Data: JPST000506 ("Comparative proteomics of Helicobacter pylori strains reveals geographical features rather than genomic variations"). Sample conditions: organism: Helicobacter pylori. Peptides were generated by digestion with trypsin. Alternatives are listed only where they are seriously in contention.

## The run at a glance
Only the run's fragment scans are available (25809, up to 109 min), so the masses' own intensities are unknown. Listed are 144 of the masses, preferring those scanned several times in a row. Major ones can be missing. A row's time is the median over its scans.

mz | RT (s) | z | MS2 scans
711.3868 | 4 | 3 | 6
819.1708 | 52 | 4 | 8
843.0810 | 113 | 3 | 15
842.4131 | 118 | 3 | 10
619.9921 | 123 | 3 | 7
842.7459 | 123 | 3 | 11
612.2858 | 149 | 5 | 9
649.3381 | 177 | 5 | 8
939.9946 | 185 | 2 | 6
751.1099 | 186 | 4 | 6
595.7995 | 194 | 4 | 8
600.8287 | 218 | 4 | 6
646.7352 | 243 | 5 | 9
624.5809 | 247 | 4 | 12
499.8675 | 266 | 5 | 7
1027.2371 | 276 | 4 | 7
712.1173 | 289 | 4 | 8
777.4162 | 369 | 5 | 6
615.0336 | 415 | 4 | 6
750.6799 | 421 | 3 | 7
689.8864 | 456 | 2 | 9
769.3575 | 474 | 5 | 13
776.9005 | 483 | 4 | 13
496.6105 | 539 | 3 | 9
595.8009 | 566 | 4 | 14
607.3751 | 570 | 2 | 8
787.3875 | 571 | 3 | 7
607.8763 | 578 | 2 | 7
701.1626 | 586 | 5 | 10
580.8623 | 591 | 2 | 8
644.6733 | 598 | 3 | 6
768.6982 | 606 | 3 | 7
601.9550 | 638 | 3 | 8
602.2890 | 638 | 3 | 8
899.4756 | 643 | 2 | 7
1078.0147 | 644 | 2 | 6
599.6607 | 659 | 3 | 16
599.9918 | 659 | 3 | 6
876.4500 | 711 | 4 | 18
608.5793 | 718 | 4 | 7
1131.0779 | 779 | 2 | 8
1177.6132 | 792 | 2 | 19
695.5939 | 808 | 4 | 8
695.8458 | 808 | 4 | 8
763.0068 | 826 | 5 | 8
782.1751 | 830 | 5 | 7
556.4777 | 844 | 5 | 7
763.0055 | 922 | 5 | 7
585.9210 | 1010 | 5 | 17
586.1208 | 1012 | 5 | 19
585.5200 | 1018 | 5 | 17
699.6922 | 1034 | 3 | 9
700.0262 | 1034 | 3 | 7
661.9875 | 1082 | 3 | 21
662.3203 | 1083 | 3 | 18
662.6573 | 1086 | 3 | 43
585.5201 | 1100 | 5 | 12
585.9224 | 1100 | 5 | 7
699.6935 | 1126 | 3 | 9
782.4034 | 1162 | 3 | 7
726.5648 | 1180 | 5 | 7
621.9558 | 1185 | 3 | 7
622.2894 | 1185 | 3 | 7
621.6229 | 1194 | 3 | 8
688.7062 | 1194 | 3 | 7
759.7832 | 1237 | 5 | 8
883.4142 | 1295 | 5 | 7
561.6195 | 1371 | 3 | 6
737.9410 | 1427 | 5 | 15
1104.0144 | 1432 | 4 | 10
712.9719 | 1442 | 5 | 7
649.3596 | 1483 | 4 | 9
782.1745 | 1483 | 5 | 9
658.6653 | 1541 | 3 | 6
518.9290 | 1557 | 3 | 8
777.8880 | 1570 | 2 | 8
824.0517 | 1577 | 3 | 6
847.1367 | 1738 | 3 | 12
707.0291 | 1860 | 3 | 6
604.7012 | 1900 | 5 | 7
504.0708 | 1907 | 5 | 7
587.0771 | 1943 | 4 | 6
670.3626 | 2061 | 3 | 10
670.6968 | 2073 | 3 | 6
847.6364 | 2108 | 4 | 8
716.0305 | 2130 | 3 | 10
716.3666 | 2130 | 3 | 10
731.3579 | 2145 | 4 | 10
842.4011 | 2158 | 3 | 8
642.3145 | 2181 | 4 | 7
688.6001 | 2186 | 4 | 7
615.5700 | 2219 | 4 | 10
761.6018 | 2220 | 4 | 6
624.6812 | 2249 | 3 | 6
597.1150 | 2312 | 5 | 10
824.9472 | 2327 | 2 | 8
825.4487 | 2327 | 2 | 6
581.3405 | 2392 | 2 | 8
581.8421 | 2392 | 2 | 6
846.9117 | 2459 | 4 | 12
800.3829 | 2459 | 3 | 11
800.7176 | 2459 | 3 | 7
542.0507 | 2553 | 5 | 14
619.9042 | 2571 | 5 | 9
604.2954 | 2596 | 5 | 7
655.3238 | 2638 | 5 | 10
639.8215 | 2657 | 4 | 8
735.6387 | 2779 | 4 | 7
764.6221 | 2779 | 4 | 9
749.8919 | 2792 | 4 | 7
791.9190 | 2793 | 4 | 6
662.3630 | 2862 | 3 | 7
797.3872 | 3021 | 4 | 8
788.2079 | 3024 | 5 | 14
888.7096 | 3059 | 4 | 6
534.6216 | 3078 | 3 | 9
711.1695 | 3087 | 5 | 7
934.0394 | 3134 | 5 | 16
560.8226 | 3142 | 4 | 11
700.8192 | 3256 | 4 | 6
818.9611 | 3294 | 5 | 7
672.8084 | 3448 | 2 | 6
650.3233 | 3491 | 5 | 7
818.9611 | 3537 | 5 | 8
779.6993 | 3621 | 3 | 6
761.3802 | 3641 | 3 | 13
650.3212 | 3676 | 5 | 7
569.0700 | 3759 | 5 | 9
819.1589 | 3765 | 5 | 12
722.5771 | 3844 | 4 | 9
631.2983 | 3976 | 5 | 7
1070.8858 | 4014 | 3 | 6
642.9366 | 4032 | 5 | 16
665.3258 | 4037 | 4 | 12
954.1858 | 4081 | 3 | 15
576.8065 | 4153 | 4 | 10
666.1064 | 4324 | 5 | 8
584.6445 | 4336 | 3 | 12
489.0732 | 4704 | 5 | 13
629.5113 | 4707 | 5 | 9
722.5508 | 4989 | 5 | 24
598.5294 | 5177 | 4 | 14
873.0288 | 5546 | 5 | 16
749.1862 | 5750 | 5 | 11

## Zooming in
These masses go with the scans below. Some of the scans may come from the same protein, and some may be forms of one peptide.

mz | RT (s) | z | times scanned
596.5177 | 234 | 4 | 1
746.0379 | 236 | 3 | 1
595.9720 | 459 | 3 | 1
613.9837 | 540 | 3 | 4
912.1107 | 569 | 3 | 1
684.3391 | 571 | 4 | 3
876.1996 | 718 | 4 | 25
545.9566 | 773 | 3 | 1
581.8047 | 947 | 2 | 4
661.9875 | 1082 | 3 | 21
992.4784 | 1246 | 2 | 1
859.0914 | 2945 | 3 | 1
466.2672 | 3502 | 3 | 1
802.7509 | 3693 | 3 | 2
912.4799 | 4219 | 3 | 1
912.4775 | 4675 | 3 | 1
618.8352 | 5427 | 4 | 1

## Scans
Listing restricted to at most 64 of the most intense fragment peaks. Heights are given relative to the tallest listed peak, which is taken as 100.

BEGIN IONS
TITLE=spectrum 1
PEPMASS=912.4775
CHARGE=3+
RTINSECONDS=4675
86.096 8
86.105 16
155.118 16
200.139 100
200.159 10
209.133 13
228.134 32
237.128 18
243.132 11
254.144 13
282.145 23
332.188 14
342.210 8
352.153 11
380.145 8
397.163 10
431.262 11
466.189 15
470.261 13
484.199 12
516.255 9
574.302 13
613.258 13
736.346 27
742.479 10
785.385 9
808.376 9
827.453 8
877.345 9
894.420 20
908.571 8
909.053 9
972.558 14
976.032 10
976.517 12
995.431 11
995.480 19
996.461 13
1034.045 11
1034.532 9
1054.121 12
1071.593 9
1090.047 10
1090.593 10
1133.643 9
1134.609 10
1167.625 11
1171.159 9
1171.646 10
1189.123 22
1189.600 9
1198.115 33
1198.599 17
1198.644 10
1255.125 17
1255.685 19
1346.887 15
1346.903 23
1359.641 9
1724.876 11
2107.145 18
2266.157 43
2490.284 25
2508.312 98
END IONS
Peak annotations: 736.346: y6, 894.420: y8, 995.480: y9, 1724.876: y15, 976.032: y17^2, 2266.157: y20, 1198.115: y21^2, 2508.312: y22, 228.134: b2, 470.261: b4, 1189.123: y21-H2O^2, 1189.600: y21-NH3^2, 2490.284: y22-H2O, 200.139: a2, 243.132: internal IE, 86.096: imm. L/I
Ranking: {"(+57.02)-GIIESLDLLRPIYSLTSAYGHFGR": 0.35}
Source protein: S-adenosylmethionine synthase (metK, P56460), if the peptide is right

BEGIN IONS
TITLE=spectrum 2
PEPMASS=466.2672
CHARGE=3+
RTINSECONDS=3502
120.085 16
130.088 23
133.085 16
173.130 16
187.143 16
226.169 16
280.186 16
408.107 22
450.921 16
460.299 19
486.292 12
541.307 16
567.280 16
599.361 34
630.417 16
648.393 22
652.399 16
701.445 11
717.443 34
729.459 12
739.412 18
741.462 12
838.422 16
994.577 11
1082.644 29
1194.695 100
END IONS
Peak annotations: no ion series assigned
Ranking: unassigned

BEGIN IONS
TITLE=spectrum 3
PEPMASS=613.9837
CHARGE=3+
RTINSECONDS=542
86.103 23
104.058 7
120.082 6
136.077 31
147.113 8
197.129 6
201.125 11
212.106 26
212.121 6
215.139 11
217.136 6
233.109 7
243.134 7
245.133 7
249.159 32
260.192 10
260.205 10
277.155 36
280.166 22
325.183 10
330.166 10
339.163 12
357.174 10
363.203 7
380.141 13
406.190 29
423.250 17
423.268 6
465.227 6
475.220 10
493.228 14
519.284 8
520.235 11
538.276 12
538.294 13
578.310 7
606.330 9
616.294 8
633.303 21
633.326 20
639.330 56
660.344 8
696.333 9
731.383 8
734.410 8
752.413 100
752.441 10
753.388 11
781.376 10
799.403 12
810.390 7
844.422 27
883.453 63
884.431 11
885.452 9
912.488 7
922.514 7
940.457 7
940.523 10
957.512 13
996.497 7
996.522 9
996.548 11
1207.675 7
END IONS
Peak annotations: 147.113: y1, 260.192: y2, 423.268: y3, 538.294: y4, 639.330: y5, 752.413: y6, 883.453: y7, 996.548: y8, 277.155: b2, 406.190: b3, 519.284: b4, 633.326: b5, 844.422: b7, 957.512: b8, 734.410: y6-H2O, 616.294: b5-NH3, 249.159: a2, 197.129: internal LT-H2O, 215.139: internal LT, 217.136: internal LM-CO, 243.134: internal LE, 245.133: internal LM, 330.166: internal LTD, 357.174: internal ELN, 493.228: internal LTDY, 136.077: imm. Y
Ranking: {"YLELNPNLMLTDYLK": 0.99}
Source protein: a variant or close relative of site-specific DNA-methyltransferase (adenine-specific) (F7218_02165, A0A7K1NZ49)

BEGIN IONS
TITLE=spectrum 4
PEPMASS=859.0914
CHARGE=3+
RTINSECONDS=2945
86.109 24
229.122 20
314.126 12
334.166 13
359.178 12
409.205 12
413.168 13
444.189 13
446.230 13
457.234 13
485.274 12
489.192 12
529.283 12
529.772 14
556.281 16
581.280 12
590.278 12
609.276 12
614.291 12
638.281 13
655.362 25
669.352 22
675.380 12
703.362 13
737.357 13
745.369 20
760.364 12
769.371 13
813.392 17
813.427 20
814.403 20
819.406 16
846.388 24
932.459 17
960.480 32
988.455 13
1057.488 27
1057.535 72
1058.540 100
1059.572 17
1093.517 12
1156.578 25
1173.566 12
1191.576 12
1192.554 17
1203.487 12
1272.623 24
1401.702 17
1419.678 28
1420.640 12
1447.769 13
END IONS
Peak annotations: 556.281: y4, 813.427: y7, 960.480: y8, 1057.535: y9, 529.283: y9^2, 1191.576: b11, 1419.678: b13, 814.403: y14-NH3^2, 457.234: b9-H2O^2, 1173.566: b11-H2O
Ranking: {"EFGLGKGEIMEIDVPFGSIFAYR": 0.90}
Source protein: Potassium transporter TrkA (F7218_00895, A0A7K1NZ18)

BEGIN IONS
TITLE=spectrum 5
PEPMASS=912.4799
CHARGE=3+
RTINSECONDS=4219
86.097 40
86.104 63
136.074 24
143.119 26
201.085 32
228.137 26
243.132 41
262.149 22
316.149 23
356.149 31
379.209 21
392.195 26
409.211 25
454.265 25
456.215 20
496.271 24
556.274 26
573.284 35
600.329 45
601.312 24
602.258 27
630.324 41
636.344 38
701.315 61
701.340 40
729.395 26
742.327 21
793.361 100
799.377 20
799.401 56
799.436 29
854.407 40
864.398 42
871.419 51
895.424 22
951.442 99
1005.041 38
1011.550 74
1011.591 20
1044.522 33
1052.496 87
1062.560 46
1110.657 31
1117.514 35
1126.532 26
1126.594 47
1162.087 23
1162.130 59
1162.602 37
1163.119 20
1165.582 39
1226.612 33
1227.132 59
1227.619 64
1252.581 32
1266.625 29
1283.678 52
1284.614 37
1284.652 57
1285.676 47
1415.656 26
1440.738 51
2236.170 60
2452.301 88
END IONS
Peak annotations: 379.209: y3, 573.284: y4, 793.361: y6, 864.398: y7, 951.442: y8, 1052.496: y9, 1165.582: y10, 1415.656: y12, 2236.170: y19, 1162.130: y20^2, 2452.301: y21, 1226.612: y21^2, 1110.657: b10, 143.119: a2, 316.149: internal SLD, 86.097: imm. L/I, 136.074: imm. Y
Ranking: {"GIIESLDLLRPIYSLTSAYGH(+57.02)FGR": 0.70}
Source protein: S-adenosylmethionine synthase (metK, P56460), if the peptide is right

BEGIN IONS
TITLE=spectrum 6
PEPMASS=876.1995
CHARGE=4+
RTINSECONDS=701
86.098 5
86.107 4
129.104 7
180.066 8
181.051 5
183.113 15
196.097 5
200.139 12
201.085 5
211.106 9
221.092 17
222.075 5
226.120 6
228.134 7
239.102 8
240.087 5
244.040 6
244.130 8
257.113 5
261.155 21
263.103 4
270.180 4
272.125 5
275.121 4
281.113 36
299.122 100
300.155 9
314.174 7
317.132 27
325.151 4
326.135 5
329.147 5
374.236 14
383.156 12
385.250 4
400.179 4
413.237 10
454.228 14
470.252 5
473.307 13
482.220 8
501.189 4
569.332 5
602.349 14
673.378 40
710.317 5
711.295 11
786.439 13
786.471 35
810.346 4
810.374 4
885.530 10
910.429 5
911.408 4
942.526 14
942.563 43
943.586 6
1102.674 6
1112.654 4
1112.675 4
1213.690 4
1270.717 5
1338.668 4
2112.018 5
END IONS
Peak annotations: no ion series assigned
Ranking: unknown

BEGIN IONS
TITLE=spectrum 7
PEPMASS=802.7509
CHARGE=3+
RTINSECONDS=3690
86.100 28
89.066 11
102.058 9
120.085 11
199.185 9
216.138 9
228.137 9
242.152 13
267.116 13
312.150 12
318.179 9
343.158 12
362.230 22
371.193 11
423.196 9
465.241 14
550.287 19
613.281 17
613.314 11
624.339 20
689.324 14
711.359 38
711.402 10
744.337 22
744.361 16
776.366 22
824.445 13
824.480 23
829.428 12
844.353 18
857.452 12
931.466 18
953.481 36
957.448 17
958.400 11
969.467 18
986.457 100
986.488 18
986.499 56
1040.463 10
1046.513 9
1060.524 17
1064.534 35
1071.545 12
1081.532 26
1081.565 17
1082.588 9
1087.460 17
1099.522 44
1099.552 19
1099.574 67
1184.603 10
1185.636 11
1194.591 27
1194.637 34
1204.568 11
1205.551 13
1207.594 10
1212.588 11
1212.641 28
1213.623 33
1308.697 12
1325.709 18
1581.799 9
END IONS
Peak annotations: no ion series assigned
Ranking: not identified

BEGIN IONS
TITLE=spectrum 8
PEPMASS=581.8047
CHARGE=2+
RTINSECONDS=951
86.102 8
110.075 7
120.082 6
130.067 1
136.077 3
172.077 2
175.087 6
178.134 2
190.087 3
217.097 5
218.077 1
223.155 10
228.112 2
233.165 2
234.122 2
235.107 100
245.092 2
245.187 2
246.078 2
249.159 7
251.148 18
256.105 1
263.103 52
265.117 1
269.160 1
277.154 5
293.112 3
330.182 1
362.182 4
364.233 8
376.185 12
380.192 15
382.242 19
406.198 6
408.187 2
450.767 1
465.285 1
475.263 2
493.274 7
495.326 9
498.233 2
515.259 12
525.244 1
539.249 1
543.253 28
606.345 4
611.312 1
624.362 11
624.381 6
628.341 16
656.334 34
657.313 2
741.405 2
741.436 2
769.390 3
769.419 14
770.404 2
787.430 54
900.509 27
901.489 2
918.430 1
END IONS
Peak annotations: 245.187: y2, 382.242: y3, 495.326: y4, 624.362: y5, 787.430: y6, 900.509: y7, 450.767: y7^2, 263.103: b2, 376.185: b3, 539.249: b4, 918.430: b7, 364.233: y3-H2O, 769.419: y6-H2O, 245.092: b2-H2O, 235.107: a2, 223.155: internal LH-CO, 249.159: internal LY-CO, 251.148: internal LH, 265.117: internal YE-CO, 277.154: internal LY, 293.112: internal YE, 362.182: internal ELH-H2O, 380.192: internal ELH, 406.198: internal LYE, 493.274: internal ELHI, 543.253: internal YELH, 120.082: imm. F, 136.077: imm. Y
Ranking: {"DFLYELHII": 0.99}
Source protein: HP0268 domain-containing protein (B0X56_02555, A0A024C420)

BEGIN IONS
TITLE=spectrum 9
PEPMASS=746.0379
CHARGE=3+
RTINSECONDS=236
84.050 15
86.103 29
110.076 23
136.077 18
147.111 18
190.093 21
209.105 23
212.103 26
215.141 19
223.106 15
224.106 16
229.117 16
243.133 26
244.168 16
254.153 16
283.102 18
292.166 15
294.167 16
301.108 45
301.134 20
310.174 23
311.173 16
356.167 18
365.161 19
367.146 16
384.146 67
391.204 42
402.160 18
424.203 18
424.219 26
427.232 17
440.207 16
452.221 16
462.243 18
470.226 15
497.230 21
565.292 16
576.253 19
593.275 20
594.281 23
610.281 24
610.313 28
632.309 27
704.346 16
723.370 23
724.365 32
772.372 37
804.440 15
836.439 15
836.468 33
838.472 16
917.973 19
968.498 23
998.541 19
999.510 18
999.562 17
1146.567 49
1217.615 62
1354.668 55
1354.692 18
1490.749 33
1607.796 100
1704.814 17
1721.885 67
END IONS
Peak annotations: 147.111: y1, 310.174: y2, 424.219: y3, 723.370: y5, 836.468: y6, 999.510: y7, 1217.615: y9, 1354.692: y10, 1607.796: y13, 1721.885: y14, 917.973: y15^2, 968.498: y16^2, 301.108: b3, 402.160: b4, 292.166: y2-H2O, 593.275: y4-NH3, 565.292: y8-NH3^2, 1704.814: y14-NH3, 283.102: b3-H2O, 384.146: b4-H2O, 497.230: b5-H2O, 610.281: b12-H2O^2, 356.167: internal HAF, 391.204: internal PGVH, 462.243: internal PGVHA, 136.077: imm. Y
Ranking: {"N(+0.98)GQTINPGVHAFYIIWNYK": 0.90}
Source protein: Outer membrane beta-barrel protein HofF (BB468_00840, A0AB36S448)

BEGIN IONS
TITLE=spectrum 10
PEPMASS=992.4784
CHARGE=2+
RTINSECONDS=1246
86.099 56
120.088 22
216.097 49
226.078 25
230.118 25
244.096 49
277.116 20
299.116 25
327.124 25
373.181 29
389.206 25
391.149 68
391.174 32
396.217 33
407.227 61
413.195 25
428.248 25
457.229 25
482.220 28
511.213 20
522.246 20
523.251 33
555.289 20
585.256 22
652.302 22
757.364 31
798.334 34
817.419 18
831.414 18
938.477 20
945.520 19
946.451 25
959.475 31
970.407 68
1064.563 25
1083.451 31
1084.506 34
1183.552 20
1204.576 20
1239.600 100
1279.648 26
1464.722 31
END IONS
Peak annotations: 407.227: y3, 522.246: y4, 970.407: y8, 1239.600: y11, 244.096: b2, 226.078: b2-H2O, 216.097: a2
Ranking: {"NEFLQLGVLGDFEDPYK": 0.90}
Source protein: Isoleucine--tRNA ligase (ileS, P56456)

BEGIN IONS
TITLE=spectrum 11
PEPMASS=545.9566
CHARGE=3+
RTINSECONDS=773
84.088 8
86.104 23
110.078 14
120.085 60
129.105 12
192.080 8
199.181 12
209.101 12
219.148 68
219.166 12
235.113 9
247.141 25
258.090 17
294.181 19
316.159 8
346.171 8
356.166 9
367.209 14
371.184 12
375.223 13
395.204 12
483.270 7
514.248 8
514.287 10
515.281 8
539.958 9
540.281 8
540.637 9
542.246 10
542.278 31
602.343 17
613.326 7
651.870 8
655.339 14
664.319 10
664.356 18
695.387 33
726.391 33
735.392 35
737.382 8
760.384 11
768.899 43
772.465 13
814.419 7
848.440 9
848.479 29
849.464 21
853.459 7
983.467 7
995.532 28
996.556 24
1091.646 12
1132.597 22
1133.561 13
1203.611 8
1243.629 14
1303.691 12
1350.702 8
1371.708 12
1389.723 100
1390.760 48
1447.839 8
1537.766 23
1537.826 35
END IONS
Peak annotations: 294.181: y2, 664.356: y5, 735.392: y6, 848.479: y7, 995.532: y8, 1132.597: y9, 1203.611: y10, 1389.723: y12, 768.899: y13^2, 247.141: b2, 1371.708: y12-H2O, 760.384: y13-NH3^2, 219.148: a2, 539.958: prec-H2O^3, 540.281: prec-NH3^3, 395.204: internal SVAH
Ranking: {"VFSVAHFLAPC(+57.02)IFK": 0.99}
Source protein: Glycolate oxidase iron-sulfur subunit (BB413_03305, A0A2A6XE47)

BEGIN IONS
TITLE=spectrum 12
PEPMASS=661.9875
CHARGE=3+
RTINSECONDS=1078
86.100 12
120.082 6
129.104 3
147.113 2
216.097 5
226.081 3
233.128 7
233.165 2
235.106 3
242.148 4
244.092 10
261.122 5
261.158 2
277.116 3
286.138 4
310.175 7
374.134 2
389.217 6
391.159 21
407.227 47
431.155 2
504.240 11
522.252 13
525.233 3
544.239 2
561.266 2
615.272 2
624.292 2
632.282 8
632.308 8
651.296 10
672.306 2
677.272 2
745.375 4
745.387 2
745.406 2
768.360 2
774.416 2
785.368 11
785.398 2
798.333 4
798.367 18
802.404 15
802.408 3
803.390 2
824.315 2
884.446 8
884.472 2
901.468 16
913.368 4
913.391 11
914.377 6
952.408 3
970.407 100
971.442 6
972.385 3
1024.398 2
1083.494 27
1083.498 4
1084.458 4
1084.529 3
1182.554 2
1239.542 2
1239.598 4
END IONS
Same neutral mass as scan 10, in a different charge state, but 3 min earlier. Shared peaks include scan 10's b2, y3, y4, y8 and y11.
Peak annotations: 147.113: y1, 310.175: y2, 407.227: y3, 522.252: y4, 651.296: y5, 798.367: y6, 913.391: y7, 970.407: y8, 1083.498: y9, 1182.554: y10, 1239.598: y11, 244.092: b2, 391.159: b3, 504.240: b4, 632.308: b5, 745.387: b6, 802.408: b7, 901.468: b8, 389.217: y3-H2O, 952.408: y8-H2O, 226.081: b2-H2O, 374.134: b3-NH3, 615.272: b5-NH3, 785.368: b7-NH3, 884.446: b8-NH3, 216.097: a2, 774.416: a7, 233.128: internal PY-CO, 233.165: internal FL-CO, 242.148: internal LQ, 261.122: internal PY, 261.158: internal FL, 277.116: internal EF, 286.138: internal LGD, 120.082: imm. F
Ranking: {"NEFLQLGVLGDFEDPYK": 0.99}
Source protein: Isoleucine--tRNA ligase (ileS, P56456)

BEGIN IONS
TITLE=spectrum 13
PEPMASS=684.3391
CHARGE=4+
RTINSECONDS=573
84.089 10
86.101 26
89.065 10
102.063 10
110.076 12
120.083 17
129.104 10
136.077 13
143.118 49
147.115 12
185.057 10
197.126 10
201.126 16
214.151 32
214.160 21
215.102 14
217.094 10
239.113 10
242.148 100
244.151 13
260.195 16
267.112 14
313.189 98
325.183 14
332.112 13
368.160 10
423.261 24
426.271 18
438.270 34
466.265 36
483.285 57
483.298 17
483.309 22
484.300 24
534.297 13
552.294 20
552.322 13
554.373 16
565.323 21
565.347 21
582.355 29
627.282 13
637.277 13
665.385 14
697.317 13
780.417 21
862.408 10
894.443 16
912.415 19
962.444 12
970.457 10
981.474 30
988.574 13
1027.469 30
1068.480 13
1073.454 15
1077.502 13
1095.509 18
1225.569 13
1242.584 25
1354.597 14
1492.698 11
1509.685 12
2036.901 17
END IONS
Peak annotations: 147.115: y1, 260.195: y2, 423.261: y3, 552.294: y4, 665.385: y5, 780.417: y6, 894.443: y7, 981.474: y8, 1242.584: y10, 1027.469: y17^2, 242.148: b2, 313.189: b3, 426.271: b4, 483.298: b5, 582.355: b6, 534.297: y4-H2O, 1077.502: y9-H2O, 1225.569: y10-NH3, 1354.597: y11-NH3, 2036.901: y17-NH3, 1068.480: y18-NH3^2, 143.118: a1, 215.102: internal VD, 239.113: internal TH, 120.083: imm. F, 136.077: imm. Y
Ranking: {"(+57.02)-LAALGVVDSEITHEFNSNDLEYLK": 0.75}
Source protein: a variant or close relative of Isoleucine--tRNA ligase (ileS, P56456), if the peptide is right

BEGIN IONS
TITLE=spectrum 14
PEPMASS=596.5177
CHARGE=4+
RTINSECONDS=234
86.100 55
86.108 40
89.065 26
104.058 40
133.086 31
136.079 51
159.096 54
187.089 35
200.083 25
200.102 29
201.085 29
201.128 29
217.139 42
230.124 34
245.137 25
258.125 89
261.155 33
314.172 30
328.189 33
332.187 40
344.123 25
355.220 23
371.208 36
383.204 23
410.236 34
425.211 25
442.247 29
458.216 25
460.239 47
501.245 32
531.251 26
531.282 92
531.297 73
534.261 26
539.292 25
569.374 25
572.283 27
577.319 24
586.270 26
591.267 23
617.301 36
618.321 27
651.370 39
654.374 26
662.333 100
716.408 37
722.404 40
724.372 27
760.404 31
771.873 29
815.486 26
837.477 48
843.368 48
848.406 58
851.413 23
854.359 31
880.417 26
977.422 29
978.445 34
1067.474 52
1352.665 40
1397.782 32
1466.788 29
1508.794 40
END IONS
Peak annotations: 261.155: y2, 332.187: y3, 531.282: y5, 662.333: y6, 848.406: y7, 258.125: b2, 371.208: b3, 843.368: b7, 572.283: y10-H2O^2, 314.172: internal LAE, 136.079: imm. Y
Ranking: {"AWIENNDYESLAEWMAQANK": 0.90}
Source protein: prephenate dehydrogenase (B0X41_07195, A0AB36KB77)

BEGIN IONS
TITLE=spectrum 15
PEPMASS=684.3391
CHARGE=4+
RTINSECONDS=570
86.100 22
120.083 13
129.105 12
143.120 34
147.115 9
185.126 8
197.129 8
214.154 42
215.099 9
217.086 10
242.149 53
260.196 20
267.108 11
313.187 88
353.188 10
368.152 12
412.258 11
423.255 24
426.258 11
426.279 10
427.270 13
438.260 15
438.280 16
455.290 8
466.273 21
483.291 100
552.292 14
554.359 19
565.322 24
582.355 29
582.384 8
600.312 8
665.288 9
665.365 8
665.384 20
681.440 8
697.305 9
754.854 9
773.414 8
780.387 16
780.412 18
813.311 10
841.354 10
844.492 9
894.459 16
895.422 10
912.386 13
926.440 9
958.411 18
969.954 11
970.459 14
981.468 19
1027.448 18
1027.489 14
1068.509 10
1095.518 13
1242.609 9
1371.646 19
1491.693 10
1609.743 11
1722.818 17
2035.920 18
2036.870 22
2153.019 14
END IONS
Peak annotations: 147.115: y1, 260.196: y2, 423.255: y3, 552.292: y4, 665.384: y5, 780.412: y6, 894.459: y7, 1095.518: y9, 1242.609: y10, 1371.646: y11, 754.854: y12^2, 1609.743: y13, 1722.818: y14, 926.440: y15^2, 969.954: y16^2, 1027.489: y17^2, 2153.019: y18, 242.149: b2, 313.187: b3, 426.279: b4, 483.291: b5, 582.355: b6, 681.440: b7, 1491.693: y12-NH3, 2035.920: y17-H2O, 2036.870: y17-NH3, 1068.509: y18-NH3^2, 143.120: a1, 214.154: a2, 185.126: internal AL, 267.108: internal HE, 120.083: imm. F, 970.459: y16^2 M+1
Ranking: {"(+57.02)-LAALGVVDSEITHEFNSNDLEYLK": 0.75}
Source protein: a variant or close relative of Isoleucine--tRNA ligase (ileS, P56456), if the peptide is right

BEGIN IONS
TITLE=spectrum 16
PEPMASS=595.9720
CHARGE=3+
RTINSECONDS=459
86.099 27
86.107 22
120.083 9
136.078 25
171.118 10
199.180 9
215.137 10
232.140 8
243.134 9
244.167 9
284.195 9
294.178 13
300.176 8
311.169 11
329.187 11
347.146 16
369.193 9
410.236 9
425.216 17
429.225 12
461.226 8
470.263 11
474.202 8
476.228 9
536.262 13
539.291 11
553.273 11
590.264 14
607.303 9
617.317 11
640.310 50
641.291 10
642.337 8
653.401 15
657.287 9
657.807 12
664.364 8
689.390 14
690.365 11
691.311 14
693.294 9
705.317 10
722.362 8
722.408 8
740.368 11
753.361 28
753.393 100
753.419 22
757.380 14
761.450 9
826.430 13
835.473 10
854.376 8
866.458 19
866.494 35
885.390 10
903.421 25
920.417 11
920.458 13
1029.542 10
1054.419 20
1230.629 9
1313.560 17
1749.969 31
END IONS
Peak annotations: 294.178: y2, 425.216: y3, 553.273: y4, 640.310: y5, 753.393: y6, 866.494: y7, 1029.542: y8, 1230.629: y10, 284.195: b3, 757.380: b8, 920.458: b9, 536.262: y4-NH3, 607.303: y10-NH3^2, 539.291: b6-NH3, 740.368: b8-NH3, 903.421: b9-NH3, 86.099: imm. L/I, 120.083: imm. F, 136.078: imm. Y
Ranking: {"GILNGTSNYILSQMFK": 0.99}
Source protein: Homoserine dehydrogenase (hom, Q9ZL20)

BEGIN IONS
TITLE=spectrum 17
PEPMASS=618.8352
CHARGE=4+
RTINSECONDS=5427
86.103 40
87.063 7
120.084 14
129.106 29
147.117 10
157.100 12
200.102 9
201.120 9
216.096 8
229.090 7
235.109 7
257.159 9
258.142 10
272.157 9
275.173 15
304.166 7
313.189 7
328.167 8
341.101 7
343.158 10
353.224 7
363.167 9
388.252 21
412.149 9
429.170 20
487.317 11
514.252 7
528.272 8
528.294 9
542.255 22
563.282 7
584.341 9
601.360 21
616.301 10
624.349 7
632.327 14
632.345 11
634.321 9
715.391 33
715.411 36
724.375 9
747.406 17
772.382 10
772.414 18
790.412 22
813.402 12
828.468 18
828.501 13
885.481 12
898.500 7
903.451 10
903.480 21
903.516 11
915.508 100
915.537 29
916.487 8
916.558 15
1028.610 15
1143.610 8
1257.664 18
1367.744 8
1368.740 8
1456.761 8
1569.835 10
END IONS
Peak annotations: 275.173: y2, 388.252: y3, 487.317: y4, 601.360: y5, 715.411: y6, 828.501: y7, 915.537: y8, 1028.610: y9, 1257.664: y11, 1456.761: y13, 1569.835: y14, 157.100: b2, 304.166: b3, 632.345: b6, 790.412: b8, 903.480: b9, 257.159: y2-H2O, 258.142: y2-NH3, 584.341: y5-NH3, 898.500: y8-NH3, 1367.744: y12-H2O, 772.414: b8-H2O, 885.481: b9-H2O, 313.189: internal LAQ, 363.167: internal FSQ, 429.170: internal AQND, 1368.740: y12-H2O M+1
Ranking: {"GVFSQISAILAQNDISLNNVLQK": 0.99}
Source protein: Homoserine dehydrogenase (hom, Q9ZL20)

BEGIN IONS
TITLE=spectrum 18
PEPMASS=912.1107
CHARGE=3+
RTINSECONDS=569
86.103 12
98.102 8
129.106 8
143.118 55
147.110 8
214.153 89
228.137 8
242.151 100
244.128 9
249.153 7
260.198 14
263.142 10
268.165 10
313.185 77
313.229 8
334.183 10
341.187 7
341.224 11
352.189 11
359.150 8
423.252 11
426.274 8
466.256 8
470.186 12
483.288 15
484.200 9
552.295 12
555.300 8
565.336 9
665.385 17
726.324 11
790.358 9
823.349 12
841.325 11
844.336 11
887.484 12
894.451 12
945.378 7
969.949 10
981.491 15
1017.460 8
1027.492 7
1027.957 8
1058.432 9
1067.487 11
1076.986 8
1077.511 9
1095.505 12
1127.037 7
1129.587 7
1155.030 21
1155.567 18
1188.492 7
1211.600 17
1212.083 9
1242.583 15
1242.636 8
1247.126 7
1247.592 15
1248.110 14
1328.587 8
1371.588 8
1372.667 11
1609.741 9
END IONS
Peak annotations: 147.110: y1, 260.198: y2, 423.252: y3, 552.295: y4, 665.385: y5, 894.451: y7, 981.491: y8, 1095.505: y9, 1242.583: y10, 1609.741: y13, 969.949: y16^2, 1076.986: y18^2, 1155.030: y20^2, 1211.600: y21^2, 1247.126: y22^2, 242.151: b2, 313.185: b3, 426.274: b4, 483.288: b5, 1077.511: y9-H2O, 143.118: a1, 214.153: a2
Ranking: {"(+57.02)-LAALGVVDSEITHEFNSNDLEYLK": 0.70}
Source protein: a variant or close relative of Isoleucine--tRNA ligase (ileS, P56456), if the peptide is right

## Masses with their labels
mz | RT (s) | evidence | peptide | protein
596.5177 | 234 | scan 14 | AWIENNDYESLAEWMAQANK | prephenate dehydrogenase (A0AB36KB77)
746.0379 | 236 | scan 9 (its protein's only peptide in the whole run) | N(+0.98)GQTINPGVHAFYIIWNYK | Outer membrane beta-barrel protein HofF (A0AB36S448) (rests on one peptide)
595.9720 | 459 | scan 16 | GILNGTSNYILSQMFK | hom
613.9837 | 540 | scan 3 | YLELNPNLMLTDYLK | a variant or close relative of site-specific DNA-methyltransferase (adenine-specific) (A0A7K1NZ49)
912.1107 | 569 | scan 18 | (+57.02)-LAALGVVDSEITHEFNSNDLEYLK (uncertain) | a variant or close relative of ileS, if the peptide is right
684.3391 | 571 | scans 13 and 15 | (+57.02)-LAALGVVDSEITHEFNSNDLEYLK (uncertain) | a variant or close relative of ileS, if the peptide is right
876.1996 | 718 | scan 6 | unknown | -
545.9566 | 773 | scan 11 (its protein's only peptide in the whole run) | VFSVAHFLAPC(+57.02)IFK | Glycolate oxidase iron-sulfur subunit (A0A2A6XE47) (rests on one peptide)
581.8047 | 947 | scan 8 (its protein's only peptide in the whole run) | DFLYELHII | HP0268 domain-containing protein (A0A024C420) (rests on one peptide)
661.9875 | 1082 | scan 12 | NEFLQLGVLGDFEDPYK | ileS
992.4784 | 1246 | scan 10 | NEFLQLGVLGDFEDPYK | ileS
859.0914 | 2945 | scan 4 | EFGLGKGEIMEIDVPFGSIFAYR | Potassium transporter TrkA (A0A7K1NZ18)
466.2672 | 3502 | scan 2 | unknown | -
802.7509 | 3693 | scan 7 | unknown | -
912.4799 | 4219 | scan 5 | GIIESLDLLRPIYSLTSAYGH(+57.02)FGR (uncertain) | metK, if the peptide is right
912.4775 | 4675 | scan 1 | (+57.02)-GIIESLDLLRPIYSLTSAYGHFGR (only a guess) | metK, if the peptide is right
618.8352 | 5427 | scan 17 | GVFSQISAILAQNDISLNNVLQK | hom

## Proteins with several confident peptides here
- Scans 16 and 17: 2 peptides of Homoserine dehydrogenase (hom, Q9ZL20). These scans cover residues 152-167 and 353-375 of its 421 residues.